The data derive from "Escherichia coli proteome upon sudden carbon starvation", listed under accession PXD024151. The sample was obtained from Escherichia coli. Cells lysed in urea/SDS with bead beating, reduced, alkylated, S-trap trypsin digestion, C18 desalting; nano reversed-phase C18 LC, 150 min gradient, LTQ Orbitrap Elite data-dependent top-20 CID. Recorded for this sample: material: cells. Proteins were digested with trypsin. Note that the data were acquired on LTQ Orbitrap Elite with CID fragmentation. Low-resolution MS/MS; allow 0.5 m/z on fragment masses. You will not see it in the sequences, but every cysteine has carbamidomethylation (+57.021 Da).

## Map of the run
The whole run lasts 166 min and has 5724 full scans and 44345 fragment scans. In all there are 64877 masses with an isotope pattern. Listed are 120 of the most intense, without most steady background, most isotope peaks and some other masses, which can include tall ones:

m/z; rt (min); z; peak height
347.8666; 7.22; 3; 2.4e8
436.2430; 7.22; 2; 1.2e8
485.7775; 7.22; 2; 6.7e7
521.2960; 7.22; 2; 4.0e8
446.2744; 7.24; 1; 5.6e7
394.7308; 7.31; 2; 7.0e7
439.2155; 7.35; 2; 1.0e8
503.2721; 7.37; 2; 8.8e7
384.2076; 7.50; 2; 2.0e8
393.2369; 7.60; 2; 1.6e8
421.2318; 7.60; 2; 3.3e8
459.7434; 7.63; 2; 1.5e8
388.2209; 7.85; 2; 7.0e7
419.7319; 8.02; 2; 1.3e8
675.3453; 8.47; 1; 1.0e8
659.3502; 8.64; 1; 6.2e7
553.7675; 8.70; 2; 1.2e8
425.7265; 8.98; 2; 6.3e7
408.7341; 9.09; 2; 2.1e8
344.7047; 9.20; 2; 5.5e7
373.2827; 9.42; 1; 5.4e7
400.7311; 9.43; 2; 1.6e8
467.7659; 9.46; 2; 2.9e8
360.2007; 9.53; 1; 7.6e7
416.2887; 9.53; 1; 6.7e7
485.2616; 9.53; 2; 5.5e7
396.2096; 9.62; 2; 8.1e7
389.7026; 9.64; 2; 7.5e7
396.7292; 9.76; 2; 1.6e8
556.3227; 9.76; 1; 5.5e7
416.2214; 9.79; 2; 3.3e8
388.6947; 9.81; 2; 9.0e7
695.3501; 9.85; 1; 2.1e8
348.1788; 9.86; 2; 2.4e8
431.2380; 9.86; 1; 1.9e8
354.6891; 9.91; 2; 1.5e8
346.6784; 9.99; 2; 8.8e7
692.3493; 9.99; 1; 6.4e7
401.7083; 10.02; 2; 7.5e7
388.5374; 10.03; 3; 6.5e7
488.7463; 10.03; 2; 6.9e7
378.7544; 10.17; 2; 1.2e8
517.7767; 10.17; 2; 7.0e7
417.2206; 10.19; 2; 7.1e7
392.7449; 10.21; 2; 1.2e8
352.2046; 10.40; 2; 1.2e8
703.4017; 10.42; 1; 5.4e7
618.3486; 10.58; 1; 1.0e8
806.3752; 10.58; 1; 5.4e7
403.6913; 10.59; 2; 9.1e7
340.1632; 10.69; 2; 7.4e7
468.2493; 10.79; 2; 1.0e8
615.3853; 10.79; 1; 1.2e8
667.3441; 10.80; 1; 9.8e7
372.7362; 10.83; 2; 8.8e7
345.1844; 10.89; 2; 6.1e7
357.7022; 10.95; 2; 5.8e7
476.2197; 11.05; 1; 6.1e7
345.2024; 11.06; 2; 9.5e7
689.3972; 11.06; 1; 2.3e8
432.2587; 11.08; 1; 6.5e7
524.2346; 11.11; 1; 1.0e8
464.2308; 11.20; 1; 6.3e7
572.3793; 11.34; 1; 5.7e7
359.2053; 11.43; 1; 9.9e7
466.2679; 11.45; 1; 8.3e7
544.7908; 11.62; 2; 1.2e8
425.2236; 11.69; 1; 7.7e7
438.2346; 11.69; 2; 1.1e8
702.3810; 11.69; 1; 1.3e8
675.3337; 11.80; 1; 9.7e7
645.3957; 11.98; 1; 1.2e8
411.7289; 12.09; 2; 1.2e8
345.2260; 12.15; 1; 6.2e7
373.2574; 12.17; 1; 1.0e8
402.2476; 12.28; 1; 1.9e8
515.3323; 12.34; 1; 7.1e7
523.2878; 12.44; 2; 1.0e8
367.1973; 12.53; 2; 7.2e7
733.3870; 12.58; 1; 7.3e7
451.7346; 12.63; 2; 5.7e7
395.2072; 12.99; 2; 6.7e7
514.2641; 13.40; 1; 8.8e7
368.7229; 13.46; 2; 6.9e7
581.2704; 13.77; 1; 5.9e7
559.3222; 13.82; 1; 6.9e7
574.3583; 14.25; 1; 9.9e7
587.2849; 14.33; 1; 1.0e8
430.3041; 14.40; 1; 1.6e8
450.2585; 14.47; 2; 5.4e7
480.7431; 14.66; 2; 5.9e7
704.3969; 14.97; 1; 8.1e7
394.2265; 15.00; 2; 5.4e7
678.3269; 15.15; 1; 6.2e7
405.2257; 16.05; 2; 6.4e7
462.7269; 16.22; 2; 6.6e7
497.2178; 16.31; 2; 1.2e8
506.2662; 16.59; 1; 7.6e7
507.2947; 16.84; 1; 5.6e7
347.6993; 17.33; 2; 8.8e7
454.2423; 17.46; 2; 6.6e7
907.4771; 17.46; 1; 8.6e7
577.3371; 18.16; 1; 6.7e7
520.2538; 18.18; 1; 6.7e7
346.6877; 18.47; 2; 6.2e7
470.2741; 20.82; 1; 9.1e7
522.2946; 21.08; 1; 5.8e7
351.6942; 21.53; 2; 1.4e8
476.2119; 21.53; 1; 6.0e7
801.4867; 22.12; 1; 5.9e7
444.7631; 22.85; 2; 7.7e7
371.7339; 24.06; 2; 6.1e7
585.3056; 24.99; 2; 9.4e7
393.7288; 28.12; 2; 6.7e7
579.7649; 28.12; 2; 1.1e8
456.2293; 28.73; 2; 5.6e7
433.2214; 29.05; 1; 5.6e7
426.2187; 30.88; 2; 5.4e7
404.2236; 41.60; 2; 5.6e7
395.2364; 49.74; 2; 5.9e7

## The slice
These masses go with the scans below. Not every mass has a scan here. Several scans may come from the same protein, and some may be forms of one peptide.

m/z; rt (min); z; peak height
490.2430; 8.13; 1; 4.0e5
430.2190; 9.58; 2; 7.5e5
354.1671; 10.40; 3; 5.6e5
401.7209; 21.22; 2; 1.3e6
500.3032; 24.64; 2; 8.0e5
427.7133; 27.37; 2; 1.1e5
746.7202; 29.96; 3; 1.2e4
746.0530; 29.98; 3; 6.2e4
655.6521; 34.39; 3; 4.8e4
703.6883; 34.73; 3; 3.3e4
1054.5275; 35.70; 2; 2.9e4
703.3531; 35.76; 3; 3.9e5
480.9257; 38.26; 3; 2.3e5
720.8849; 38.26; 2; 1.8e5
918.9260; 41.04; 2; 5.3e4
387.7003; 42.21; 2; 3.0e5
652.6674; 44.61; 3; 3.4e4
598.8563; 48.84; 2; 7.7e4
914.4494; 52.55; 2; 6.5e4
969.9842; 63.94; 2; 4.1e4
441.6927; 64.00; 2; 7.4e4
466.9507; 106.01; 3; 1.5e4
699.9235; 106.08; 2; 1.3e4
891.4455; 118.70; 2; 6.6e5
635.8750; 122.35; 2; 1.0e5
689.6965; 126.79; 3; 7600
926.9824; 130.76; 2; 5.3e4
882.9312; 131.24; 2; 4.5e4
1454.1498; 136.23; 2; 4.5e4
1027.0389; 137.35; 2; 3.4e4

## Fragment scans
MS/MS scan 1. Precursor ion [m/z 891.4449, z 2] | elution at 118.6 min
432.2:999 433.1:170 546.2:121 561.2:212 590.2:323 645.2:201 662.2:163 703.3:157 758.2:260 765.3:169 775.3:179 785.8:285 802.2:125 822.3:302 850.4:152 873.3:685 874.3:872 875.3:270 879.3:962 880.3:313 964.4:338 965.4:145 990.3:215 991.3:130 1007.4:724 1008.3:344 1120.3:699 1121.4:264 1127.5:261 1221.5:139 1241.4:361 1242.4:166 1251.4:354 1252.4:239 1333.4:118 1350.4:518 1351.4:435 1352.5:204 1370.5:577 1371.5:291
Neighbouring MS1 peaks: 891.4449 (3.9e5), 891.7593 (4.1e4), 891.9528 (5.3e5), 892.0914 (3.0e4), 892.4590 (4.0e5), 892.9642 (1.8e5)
Fragment matches: 432.2: y4, 561.2: y5, 765.3: y7, 822.3: y8, 879.3: y9, 1007.4: y10, 1120.3: y11, 1251.4: y12, 785.8: y15^2, 662.2: b6, 775.3: b7, 1221.5: b12, 1350.4: b13, 990.3: y10-NH3, 645.2: b6-NH3, 758.2: b7-NH3, 433.1: y4 13C, 880.3: y9 13C, 991.3: y10-NH3 13C, 1008.3: y10 13C, 1121.4: y11 13C, 1252.4: y12 13C, 1351.4: b13 13C
Proposed sequence: VINGFMIQGGGFEPGMK (99%)

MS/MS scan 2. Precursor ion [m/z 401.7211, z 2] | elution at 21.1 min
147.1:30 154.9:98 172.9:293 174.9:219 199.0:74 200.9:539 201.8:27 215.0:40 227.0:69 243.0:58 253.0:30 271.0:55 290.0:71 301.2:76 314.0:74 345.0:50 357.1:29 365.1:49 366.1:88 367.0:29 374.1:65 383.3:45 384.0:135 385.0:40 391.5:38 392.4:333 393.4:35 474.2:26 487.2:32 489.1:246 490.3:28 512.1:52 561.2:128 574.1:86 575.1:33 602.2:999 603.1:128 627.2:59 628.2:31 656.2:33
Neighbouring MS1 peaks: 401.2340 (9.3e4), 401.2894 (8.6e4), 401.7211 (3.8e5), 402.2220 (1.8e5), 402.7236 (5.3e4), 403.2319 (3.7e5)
Fragment matches: 147.1: y1, 374.1: y3, 489.1: y4, 602.2: y5, 366.1: y6^2, 200.9: b2, 314.0: b3, 656.2: b6, 172.9: a2, 392.4: precursor-H2O^2, 490.3: y4 13C, 603.1: y5 13C
Proposed sequence: AEIDQVK (95%)

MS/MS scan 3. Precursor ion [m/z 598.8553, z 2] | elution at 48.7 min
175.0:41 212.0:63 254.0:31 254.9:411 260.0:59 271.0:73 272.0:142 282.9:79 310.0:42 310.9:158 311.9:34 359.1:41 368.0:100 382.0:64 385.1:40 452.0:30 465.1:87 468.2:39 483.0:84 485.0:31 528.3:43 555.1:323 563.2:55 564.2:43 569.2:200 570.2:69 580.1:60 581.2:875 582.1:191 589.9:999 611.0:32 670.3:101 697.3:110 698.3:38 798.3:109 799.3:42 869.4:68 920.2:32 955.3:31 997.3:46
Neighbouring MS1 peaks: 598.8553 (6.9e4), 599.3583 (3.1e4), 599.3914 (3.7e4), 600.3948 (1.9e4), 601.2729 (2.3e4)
Fragment matches: 260.0: y2, 359.1: y3, 569.2: y5, 697.3: y6, 798.3: y7, 869.4: y8, 997.3: y9, 310.0: b3-H2O, 310.9: b3-NH3, 382.0: b4-NH3, 483.0: b5-NH3, 611.0: b6-NH3, 589.9: precursor-H2O^2, 570.2: y5 13C, 698.3: y6 13C, 799.3: y7 13C
Proposed sequence: QAQATQPIVIK (99%)

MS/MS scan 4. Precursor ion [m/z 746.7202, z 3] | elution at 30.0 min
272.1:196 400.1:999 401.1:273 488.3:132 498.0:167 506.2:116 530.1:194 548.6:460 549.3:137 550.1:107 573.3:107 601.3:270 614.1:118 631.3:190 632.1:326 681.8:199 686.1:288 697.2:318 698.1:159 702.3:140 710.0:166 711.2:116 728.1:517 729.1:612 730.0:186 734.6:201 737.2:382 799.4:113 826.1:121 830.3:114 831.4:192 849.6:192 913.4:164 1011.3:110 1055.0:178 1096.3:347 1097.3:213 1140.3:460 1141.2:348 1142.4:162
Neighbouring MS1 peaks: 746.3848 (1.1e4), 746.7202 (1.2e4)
Fragment matches: 400.1: y3, 614.1: y5, 1096.3: y9, 548.6: y9^2, 826.1: b7, 1011.3: b9, 506.2: b9^2, 1140.3: b10, 498.0: y4-NH3, 737.2: b6-H2O, 401.1: y3 13C, 1097.3: y9 13C, 1141.2: b10 13C
Proposed sequence: KLEQQQANAEPEQQVDPRK picked at isotope +2 (50%) or KLEQQQANAEPEEQVDPRK picked at isotope +1 (5%)
The evidence is split between these peptides.

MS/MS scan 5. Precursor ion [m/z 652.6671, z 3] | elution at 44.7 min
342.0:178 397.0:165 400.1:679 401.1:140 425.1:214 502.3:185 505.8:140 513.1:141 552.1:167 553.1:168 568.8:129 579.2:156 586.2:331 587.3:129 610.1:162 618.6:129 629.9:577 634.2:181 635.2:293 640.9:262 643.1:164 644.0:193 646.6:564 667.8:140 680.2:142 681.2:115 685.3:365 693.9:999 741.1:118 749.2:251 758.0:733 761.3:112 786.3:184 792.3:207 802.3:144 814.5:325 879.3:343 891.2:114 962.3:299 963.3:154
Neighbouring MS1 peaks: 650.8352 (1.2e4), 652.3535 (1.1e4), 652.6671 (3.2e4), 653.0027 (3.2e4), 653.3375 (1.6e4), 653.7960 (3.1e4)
Fragment matches: 400.1: y3, 586.2: y5, 685.3: y6, 786.3: y7, 579.2: y11^2, 629.9: y12^2, 693.9: y13^2, 758.0: y14^2, 814.5: y15^2, 879.3: y16^2, 610.1: y17^3, 425.1: b4-NH3, 552.1: b5-H2O, 553.1: b5-NH3, 680.2: b6-H2O, 505.8: y14^3 or b9-H2O^2, 646.6: precursor-H2O^3, 401.1: y3 13C, 587.3: y5 13C
Proposed sequence: QAELQQTNDAATVADPRK (99%)

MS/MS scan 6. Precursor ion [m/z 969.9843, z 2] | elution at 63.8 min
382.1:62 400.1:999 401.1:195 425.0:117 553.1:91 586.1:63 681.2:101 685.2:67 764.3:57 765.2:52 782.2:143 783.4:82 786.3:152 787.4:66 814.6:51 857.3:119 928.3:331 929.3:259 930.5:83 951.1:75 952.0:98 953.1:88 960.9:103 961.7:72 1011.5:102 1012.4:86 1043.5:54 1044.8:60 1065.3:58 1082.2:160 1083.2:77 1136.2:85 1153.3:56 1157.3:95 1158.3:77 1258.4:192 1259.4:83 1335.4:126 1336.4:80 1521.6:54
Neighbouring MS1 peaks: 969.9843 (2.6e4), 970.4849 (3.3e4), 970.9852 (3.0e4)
Relative to scan 5, the neutral mass is about 17.03 Da lighter. The peaks in common include scan 5's y3, y5, y6, y7 and y15^2.
Fragment matches: 400.1: y3, 586.1: y5, 685.2: y6, 786.3: y7, 857.3: y8, 928.3: y9, 1043.5: y10, 1157.3: y11, 1258.4: y12, 814.6: y15^2, 425.0: b4, 553.1: b5, 681.2: b6, 782.2: b7, 1011.5: b9, 1082.2: b10, 1153.3: b11, 382.1: y3-H2O, 764.3: b7-H2O, 1065.3: b10-NH3, 1136.2: b11-NH3, 1335.4: b13-H2O, 1521.6: b15-H2O, 960.9: precursor-H2O^2, 401.1: y3 13C, 783.4: b7 13C, 787.4: y7 13C, 1083.2: b10 13C, 1158.3: y11 13C, 1259.4: y12 13C
Proposed sequence: (-17.03)-QAELQQTNDAATVADPRK (99%)

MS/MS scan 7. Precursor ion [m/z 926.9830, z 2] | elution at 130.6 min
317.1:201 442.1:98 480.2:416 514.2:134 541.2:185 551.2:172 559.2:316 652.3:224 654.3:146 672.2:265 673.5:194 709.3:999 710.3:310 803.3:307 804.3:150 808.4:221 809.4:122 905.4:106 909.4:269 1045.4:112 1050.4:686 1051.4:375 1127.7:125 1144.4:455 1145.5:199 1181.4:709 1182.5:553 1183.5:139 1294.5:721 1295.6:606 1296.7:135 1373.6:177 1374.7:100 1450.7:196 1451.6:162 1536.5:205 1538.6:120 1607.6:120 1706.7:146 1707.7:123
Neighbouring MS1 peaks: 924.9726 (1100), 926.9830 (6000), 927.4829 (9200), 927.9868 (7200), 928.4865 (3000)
Fragment matches: 317.1: y3, 480.2: y4, 551.2: y5, 652.3: y6, 709.3: y7, 808.4: y8, 1050.4: y10, 1181.4: y11, 1294.5: y12, 1450.7: y14, 559.2: b6, 672.2: b7, 803.3: b8, 1045.4: b10, 1144.4: b11, 1373.6: b14, 1536.5: b15, 1607.6: b16, 1706.7: b17, 905.4: y9-NH3, 442.1: b5-H2O, 541.2: b6-H2O, 654.3: b7-H2O, 710.3: y7 13C, 804.3: b8 13C, 809.4: y8 13C, 1051.4: y10 13C, 1145.5: b11 13C, 1182.5: y11 13C, 1295.6: y12 13C, 1374.7: b14 13C, 1451.6: y14 13C, 1707.7: b17 13C
Proposed sequence: SSDIGVLMQNVGTAYAVK (99%)

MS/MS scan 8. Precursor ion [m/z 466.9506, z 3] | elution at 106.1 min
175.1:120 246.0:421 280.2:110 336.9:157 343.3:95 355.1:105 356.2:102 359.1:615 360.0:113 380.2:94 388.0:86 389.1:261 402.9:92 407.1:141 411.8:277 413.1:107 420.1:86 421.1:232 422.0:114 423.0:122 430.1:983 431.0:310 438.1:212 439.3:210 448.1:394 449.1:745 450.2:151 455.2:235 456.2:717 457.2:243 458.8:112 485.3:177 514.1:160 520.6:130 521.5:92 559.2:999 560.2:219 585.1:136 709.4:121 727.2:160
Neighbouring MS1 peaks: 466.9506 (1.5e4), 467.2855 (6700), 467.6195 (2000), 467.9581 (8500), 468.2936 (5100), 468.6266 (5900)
Fragment matches: 175.1: y1, 246.0: y2, 359.1: y3, 430.1: y4, 559.2: y5, 280.2: y5^2, 336.9: y6^2, 380.2: y7^2, 456.2: b4, 485.3: b9^2, 413.1: y4-NH3, 355.1: b7-H2O^2, 411.8: b8-H2O^2, 360.0: y3 13C, 431.0: y4 13C, 457.2: b4 13C, 560.2: y5 13C
Proposed sequence: KTLLPSSIEALAR (99%)

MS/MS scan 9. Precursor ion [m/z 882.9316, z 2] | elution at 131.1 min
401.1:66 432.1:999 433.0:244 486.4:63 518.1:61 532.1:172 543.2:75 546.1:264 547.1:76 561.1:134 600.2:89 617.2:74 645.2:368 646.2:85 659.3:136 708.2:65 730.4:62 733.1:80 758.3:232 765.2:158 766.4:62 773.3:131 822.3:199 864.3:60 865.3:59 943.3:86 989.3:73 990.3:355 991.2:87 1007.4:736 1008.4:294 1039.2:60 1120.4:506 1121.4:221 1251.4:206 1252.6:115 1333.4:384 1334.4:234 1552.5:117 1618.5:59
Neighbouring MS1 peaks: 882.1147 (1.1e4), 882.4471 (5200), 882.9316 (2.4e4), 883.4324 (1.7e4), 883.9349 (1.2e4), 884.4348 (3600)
Against scan 1, the neutral mass is about 17.03 Da lighter. The peaks in common include scan 1's y4, y5, y7, y8, y10, y11 and y12. Shifted by that mass: that scan's b6 to 645.2, b7 to 758.3, b13 to 1333.4.
Fragment matches: 432.1: y4, 561.1: y5, 708.2: y6, 765.2: y7, 822.3: y8, 1007.4: y10, 1120.4: y11, 1251.4: y12, 1552.5: y15, 645.2: b6, 758.3: b7, 943.3: b9, 1333.4: b13, 1618.5: b16, 543.2: y5-H2O, 989.3: y10-H2O, 990.3: y10-NH3, 1039.2: b11-H2O, 617.2: a6, 730.4: a7, 433.0: y4 13C, 646.2: b6 13C, 766.4: y7 13C, 991.2: y10-NH3 13C, 1008.4: y10 13C, 1121.4: y11 13C, 1252.6: y12 13C, 1334.4: b13 13C
Proposed sequence: VIN(-17.03)GFMIQGGGFEPGMK (70%)

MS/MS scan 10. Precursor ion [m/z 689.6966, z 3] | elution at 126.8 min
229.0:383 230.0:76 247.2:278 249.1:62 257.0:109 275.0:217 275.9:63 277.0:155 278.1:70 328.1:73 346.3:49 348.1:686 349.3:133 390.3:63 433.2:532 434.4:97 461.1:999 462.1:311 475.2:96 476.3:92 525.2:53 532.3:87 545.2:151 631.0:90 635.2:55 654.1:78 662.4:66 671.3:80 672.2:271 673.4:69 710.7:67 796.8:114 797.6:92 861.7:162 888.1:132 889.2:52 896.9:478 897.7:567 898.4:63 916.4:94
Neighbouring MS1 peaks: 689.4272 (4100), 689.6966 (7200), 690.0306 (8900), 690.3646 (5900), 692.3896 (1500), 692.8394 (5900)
Fragment matches: 545.2: y5, 796.8: y14^2, 861.7: y15^2, 896.9: y16^2, 275.0: b2, 475.2: b4, 532.3: b5, 631.0: b6, 257.0: b2-H2O, 328.1: b3-H2O, 888.1: y16-H2O^2 or b8
Proposed sequence: (+26.02)-FTAEGVQEIDYKDIATLK (40%)

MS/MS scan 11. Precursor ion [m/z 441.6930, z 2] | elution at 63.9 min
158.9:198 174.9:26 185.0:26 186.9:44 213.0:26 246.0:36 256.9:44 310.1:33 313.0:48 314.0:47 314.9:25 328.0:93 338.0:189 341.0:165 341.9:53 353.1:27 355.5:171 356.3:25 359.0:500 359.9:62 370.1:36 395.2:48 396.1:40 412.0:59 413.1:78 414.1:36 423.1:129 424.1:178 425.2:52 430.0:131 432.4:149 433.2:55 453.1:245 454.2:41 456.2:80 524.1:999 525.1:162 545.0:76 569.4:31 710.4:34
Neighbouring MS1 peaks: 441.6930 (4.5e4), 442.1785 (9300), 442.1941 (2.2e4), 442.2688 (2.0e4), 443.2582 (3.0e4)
Fragment matches: 174.9: y1, 338.0: y2, 453.1: y3, 524.1: y4, 355.5: y5^2, 359.0: b3, 430.0: b4, 545.0: b5, 341.0: b3-H2O, 412.0: b4-H2O, 432.4: precursor-H2O^2, 158.9: imm(W), 359.9: b3 13C, 454.2: y3 13C, 525.1: y4 13C
Proposed sequence: DGWADYR (99%)

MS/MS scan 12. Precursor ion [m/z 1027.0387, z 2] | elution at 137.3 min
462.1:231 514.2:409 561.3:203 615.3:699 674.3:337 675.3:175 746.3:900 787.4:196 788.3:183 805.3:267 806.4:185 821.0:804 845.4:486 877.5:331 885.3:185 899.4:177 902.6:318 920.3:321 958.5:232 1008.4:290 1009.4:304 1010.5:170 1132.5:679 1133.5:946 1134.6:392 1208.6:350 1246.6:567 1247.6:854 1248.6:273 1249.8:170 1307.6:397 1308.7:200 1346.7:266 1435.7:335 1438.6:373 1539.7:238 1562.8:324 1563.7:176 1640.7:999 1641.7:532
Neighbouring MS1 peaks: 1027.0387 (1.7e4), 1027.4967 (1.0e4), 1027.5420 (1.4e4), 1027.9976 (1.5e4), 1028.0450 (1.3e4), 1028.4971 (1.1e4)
Fragment matches: 514.2: y4, 615.3: y5, 746.3: y6, 845.4: y7, 958.5: y8, 1640.7: y15, 821.0: y15^2, 877.5: y16^2, 1208.6: b12, 1307.6: b13, 1438.6: b14, 1539.7: b15, 1308.7: b13 13C, 1641.7: y15 13C
Proposed sequence: GEILPGNDADLLVMTPELR (90%)

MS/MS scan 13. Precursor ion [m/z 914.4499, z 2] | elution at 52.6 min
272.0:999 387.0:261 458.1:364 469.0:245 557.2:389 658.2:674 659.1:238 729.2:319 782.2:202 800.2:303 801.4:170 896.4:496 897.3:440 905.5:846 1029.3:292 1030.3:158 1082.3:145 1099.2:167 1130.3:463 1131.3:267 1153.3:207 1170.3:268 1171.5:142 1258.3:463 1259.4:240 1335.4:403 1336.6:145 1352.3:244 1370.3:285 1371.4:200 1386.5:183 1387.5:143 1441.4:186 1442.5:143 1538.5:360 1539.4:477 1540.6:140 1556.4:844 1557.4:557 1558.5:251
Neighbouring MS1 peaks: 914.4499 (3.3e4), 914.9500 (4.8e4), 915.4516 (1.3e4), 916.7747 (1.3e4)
Relative to scan 5, the neutral mass is about 128.09 Da lighter. Shifted by that mass: that scan's y3 to 272.0 (y2 here), y5 to 458.1 (y4 here), y6 to 557.2 (y5 here), y7 to 658.2 (y6 here).
Fragment matches: 272.0: y2, 387.0: y3, 458.1: y4, 557.2: y5, 658.2: y6, 729.2: y7, 800.2: y8, 1029.3: y10, 1130.3: y11, 1258.3: y12, 1386.5: y13, 1099.2: b10, 1170.3: b11, 1441.4: b14, 1556.4: b15, 1082.3: b10-NH3, 1153.3: b11-NH3, 1538.5: b15-H2O, 782.2: b7-NH3 or y8-H2O, 905.5: precursor-H2O^2, 659.1: y6 13C, 801.4: y8 13C, 1030.3: y10 13C, 1131.3: y11 13C, 1171.5: b11 13C, 1259.4: y12 13C, 1387.5: y13 13C, 1442.5: b14 13C, 1557.4: b15 13C
Proposed sequence: QAELQQTNDAATVADPR (99%)

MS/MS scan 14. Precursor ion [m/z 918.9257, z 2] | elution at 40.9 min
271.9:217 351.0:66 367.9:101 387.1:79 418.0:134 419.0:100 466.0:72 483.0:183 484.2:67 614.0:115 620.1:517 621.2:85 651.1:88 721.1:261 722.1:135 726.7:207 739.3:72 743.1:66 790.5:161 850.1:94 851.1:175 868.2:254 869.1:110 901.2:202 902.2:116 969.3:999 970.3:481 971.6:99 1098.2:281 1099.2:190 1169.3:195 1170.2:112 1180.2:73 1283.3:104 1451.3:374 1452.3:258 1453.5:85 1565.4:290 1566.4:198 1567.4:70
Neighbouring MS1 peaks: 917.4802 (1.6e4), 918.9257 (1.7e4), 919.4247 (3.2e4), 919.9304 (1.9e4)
Fragment matches: 271.9: y2, 387.1: y3, 614.0: y5, 743.1: y6, 969.3: y8, 1098.2: y9, 1169.3: y10, 1283.3: y11, 1451.3: y13, 483.0: b4, 739.3: b7, 868.2: b8, 1565.4: b14, 367.9: b3-H2O, 466.0: b4-NH3, 651.1: b6-NH3, 721.1: b7-H2O, 850.1: b8-H2O, 851.1: b8-NH3, 484.2: b4 13C, 869.1: b8 13C, 970.3: y8 13C, 1099.2: y9 13C, 1170.2: y10 13C, 1452.3: y13 13C, 1566.4: b14 13C
Proposed sequence: EQQPANAEPEEQVDPR (99%)

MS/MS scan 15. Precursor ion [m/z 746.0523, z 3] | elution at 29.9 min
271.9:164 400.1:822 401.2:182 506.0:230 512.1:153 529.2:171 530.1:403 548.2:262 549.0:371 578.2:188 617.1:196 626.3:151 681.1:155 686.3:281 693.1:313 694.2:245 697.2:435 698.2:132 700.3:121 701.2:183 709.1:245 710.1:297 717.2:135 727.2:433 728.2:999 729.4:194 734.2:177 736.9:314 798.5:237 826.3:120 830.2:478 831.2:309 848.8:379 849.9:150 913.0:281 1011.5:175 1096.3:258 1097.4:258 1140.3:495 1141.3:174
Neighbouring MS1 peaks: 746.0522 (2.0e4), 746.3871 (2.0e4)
Fragment matches: 400.1: y3, 1096.3: y9, 549.0: y9^2, 826.3: b7, 1011.5: b9, 506.0: b9^2, 1140.3: b10, 401.2: y3 13C, 1141.3: b10 13C
Proposed sequence: KLEQQQANAEPEQQVDPRK (60%)

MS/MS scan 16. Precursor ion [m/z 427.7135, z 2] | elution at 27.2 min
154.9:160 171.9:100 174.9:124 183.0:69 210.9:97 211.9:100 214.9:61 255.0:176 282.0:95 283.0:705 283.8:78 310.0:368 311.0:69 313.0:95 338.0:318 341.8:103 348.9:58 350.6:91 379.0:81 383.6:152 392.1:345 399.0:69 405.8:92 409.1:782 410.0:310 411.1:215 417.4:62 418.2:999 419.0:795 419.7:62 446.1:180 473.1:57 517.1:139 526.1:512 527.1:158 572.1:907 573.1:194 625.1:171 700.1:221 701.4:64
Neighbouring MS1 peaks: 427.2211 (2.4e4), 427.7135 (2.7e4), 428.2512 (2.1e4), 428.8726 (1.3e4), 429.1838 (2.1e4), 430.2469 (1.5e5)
Fragment matches: 174.9: y1, 338.0: y2, 700.1: y5, 350.6: y5^2, 379.0: y6^2, 154.9: b2, 517.1: b5
Proposed sequence: PGYAQYR (75%)

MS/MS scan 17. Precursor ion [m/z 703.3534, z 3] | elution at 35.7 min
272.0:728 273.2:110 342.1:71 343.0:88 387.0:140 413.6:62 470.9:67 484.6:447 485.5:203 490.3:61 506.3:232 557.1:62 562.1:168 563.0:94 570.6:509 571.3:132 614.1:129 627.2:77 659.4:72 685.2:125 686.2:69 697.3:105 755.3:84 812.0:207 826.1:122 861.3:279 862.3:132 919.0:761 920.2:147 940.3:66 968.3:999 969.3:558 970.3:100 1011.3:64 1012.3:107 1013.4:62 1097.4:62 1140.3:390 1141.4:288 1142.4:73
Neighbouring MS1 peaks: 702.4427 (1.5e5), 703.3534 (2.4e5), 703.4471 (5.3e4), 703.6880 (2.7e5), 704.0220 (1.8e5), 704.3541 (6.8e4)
Fragment matches: 272.0: y2, 387.0: y3, 614.1: y5, 968.3: y8, 484.6: y8^2, 1097.4: y9, 627.2: b5, 755.3: b6, 826.1: b7, 413.6: b7^2, 940.3: b8, 470.9: b8^2, 1011.3: b9, 506.3: b9^2, 1140.3: b10, 570.6: b10^2, 812.0: b14^2, 861.3: b15^2, 919.0: b16^2, 343.0: a3, 562.1: b10-NH3^2 or b10-H2O^2, 697.3: precursor-H2O^3, 969.3: y8 13C, 1141.4: b10 13C
Proposed sequence: KLEQQQANAEPEQQVDPR (99%)

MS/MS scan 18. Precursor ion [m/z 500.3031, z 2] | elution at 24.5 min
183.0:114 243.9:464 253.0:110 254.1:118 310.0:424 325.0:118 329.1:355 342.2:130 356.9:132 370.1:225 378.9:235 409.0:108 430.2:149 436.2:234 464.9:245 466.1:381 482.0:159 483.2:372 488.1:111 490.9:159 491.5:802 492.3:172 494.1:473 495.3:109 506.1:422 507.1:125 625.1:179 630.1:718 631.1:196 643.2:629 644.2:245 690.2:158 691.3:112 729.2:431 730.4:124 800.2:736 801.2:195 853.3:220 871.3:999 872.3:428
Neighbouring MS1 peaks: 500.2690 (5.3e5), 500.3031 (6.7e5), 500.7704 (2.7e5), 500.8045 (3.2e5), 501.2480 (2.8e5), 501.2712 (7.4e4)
Fragment matches: 430.2: y4, 630.1: y6, 729.2: y7, 800.2: y8, 871.3: y9, 436.2: y9^2, 370.1: b4, 853.3: y9-H2O, 183.0: b2-NH3, 253.0: b3-H2O, 482.0: b5-NH3, 490.9: precursor-H2O^2, 631.1: y6 13C, 730.4: y7 13C, 801.2: y8 13C, 872.3: y9 13C
Proposed sequence: KAAVEAAIAR (99%)

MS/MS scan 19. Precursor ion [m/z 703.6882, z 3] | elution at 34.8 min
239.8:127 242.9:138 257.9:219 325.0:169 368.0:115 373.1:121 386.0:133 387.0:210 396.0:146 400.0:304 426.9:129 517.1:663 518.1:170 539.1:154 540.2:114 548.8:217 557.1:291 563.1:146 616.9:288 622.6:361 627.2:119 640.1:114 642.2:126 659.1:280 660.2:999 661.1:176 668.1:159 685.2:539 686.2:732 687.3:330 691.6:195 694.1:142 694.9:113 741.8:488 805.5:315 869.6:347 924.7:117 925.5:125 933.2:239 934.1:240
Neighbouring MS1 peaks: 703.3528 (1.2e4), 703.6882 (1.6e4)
Fragment matches: 400.0: y3, 548.8: y9^2, 741.8: y13^2, 805.5: y14^2, 869.6: y15^2, 622.6: y16^3, 627.2: b5
Proposed sequence: LEQQQANAEPEQQVDPRK picked at isotope +1 (85%)

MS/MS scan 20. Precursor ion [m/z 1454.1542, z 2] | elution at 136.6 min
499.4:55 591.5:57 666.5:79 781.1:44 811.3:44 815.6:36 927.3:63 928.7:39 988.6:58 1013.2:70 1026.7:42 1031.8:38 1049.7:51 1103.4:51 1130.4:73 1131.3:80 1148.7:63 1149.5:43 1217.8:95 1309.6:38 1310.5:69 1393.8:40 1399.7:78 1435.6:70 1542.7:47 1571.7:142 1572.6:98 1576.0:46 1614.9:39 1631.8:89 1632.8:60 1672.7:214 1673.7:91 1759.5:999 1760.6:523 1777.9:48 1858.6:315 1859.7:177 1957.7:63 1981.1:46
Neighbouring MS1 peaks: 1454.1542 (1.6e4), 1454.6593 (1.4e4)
Fragment matches: 666.5: y6, 927.3: y8, 1026.7: y9, 1309.6: y12, 1571.7: y14, 1672.7: y15, 1759.5: y16, 1858.6: y17, 591.5: b6, 1049.7: b10, 1148.7: b11, 1310.5: y24-H2O^2, 1130.4: b11-H2O, 1217.8: b12-H2O, 1149.5: b11 13C, 1572.6: y14 13C, 1673.7: y15 13C, 1760.6: y16 13C, 1859.7: y17 13C
Proposed sequence: GVLGYTEDDVVSTDFN(-17.03)GEVCTSVFDAK (35%)

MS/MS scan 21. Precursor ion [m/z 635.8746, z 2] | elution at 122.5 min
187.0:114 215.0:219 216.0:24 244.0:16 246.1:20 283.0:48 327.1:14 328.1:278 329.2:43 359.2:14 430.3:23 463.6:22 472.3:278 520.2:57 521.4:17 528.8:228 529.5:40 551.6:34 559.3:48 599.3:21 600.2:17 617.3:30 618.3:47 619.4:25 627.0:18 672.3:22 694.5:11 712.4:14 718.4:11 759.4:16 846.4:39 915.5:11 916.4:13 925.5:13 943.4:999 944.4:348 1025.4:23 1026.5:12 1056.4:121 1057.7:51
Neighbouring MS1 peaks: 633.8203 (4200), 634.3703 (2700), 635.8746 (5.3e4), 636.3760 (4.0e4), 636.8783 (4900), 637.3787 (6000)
Against scan 8, the neutral mass is about 128.10 Da lighter. The peaks in common include that scan's y2, y3, y4 and y5. Shifted by that mass: scan 8's b4 to 328.1 (b3 here).
Fragment matches: 246.1: y2, 359.2: y3, 430.3: y4, 559.3: y5, 672.3: y6, 846.4: y8, 943.4: y9, 472.3: y9^2, 1056.4: y10, 528.8: y10^2, 215.0: b2, 328.1: b3, 599.3: b6, 712.4: b7, 1025.4: b10, 187.0: a2, 944.4: y9 13C, 1026.5: b10 13C
Proposed sequence: TLLPSSIEALAR (99%)

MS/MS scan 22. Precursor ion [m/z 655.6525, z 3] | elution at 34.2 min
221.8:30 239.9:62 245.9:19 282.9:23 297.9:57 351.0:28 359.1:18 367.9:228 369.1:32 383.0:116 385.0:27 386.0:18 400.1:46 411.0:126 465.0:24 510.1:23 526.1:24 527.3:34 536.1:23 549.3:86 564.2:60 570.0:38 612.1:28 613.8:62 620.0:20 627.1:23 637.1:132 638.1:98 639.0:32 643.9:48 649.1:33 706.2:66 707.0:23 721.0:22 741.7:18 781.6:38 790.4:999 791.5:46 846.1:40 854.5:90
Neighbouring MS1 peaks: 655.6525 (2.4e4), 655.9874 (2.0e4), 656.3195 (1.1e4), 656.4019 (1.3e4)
Fragment matches: 400.1: y3, 549.3: y9^2, 613.8: y10^2, 790.4: y14^2, 854.5: y15^2 or y7-NH3
Proposed sequence: EQQPANAEPEEQVDPRK (99%)

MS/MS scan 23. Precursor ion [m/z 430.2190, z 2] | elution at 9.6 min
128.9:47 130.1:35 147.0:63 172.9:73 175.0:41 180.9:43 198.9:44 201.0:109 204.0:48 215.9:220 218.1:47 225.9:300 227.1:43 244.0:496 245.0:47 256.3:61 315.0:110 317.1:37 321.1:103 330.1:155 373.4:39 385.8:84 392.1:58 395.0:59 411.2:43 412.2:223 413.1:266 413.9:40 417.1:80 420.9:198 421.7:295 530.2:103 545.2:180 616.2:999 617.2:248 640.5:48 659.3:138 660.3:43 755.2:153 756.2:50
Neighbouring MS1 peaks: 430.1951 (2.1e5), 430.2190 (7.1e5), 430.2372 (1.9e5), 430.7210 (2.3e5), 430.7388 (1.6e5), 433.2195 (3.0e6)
Fragment matches: 147.0: y1, 317.1: y3, 545.2: y5, 616.2: y6, 244.0: b2, 315.0: b3, 225.9: b2-H2O, 411.2: b4-H2O, 215.9: a2, 420.9: precursor-H2O^2, 617.2: y6 13C
Proposed sequence: NEANNGLK (99%)

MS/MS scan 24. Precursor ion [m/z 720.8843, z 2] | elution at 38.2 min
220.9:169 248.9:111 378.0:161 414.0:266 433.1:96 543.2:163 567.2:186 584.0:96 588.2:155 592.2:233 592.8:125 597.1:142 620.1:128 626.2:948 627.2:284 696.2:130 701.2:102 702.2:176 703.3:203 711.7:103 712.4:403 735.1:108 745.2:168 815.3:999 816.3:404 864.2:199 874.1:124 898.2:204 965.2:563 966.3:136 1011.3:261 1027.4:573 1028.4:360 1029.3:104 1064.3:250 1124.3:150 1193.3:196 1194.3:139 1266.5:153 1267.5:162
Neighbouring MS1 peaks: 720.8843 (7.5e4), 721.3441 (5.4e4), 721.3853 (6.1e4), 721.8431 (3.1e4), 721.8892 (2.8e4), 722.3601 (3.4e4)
Fragment matches: 543.2: y5, 701.2: y7, 815.3: y8, 1027.4: y10, 592.2: y11^2, 414.0: b4, 626.2: b6, 898.2: b9, 1011.3: b10, 1124.3: b11, 1266.5: b13, 597.1: y6-NH3, 711.7: precursor-H2O^2, 627.2: b6 13C, 816.3: y8 13C, 1028.4: y10 13C
Proposed sequence: AGERPDNSAIIAAR (99%)

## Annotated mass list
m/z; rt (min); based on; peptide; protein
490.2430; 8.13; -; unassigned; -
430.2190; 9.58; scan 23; NEANNGLK; ppiB
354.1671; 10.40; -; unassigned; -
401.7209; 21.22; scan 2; AEIDQVK; gcvP
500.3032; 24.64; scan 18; KAAVEAAIAR; rsxC
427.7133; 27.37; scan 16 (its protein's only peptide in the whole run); PGYAQYR (uncertain); yggR, if the peptide is right (rests on one peptide)
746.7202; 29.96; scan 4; KLEQQQANAEPEQQVDPRK picked at isotope +2 (only a guess); rsxC, if the peptide is right
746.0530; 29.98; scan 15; KLEQQQANAEPEQQVDPRK (uncertain); rsxC, if the peptide is right
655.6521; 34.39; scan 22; EQQPANAEPEEQVDPRK; rsxC
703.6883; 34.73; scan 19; LEQQQANAEPEQQVDPRK picked at isotope +1; rsxC
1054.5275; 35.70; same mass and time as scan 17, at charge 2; KLEQQQANAEPEQQVDPR; rsxC
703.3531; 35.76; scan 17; KLEQQQANAEPEQQVDPR; rsxC
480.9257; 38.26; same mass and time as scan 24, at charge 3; AGERPDNSAIIAAR; rsxC
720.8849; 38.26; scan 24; AGERPDNSAIIAAR; rsxC
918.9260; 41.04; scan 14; EQQPANAEPEEQVDPR; rsxC
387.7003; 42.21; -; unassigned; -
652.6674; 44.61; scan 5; QAELQQTNDAATVADPRK; rsxC
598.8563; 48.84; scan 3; QAQATQPIVIK; rsxC
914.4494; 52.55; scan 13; QAELQQTNDAATVADPR; rsxC
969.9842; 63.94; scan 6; (-17.03)-QAELQQTNDAATVADPRK; rsxC
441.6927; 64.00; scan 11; DGWADYR; rsxC
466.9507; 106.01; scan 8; KTLLPSSIEALAR; ybhA
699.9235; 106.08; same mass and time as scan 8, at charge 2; KTLLPSSIEALAR; ybhA
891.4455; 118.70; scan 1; VINGFMIQGGGFEPGMK; ppiB
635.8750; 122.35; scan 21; TLLPSSIEALAR; ybhA
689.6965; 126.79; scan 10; (+26.02)-FTAEGVQEIDYKDIATLK (only a guess); rpsR, if the peptide is right
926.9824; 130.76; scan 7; SSDIGVLMQNVGTAYAVK; rsxC
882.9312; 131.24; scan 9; VIN(-17.03)GFMIQGGGFEPGMK (uncertain); ppiB, if the peptide is right
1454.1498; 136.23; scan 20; GVLGYTEDDVVSTDFN(-17.03)GEVCTSVFDAK (only a guess); gapA, if the peptide is right
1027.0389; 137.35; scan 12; GEILPGNDADLLVMTPELR; iadA

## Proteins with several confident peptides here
- Scans 1 and 23: 2 peptides of Peptidyl-prolyl cis-trans isomerase B (ppiB, P23869). These scans cover residues 44-60 and 70-77 of its 164 residues. Scan 9 may belong here too.
- Scans 3, 5, 6, 7, 11, 13, 14, 17, 18, 19, 22 and 24: 11 peptides of Ion-translocating oxidoreductase complex subunit C (rsxC, P77611). These scans cover residues 122-128, 266-283, 504-528, 539-556, 570-597 and 668-684 of its 740 residues. Scans 4 and 15 may belong here too.
- Scans 8 and 21: 2 peptides of Pyridoxal phosphate phosphatase YbhA (ybhA, P21829). These scans cover residues 19-31 of its 272 residues.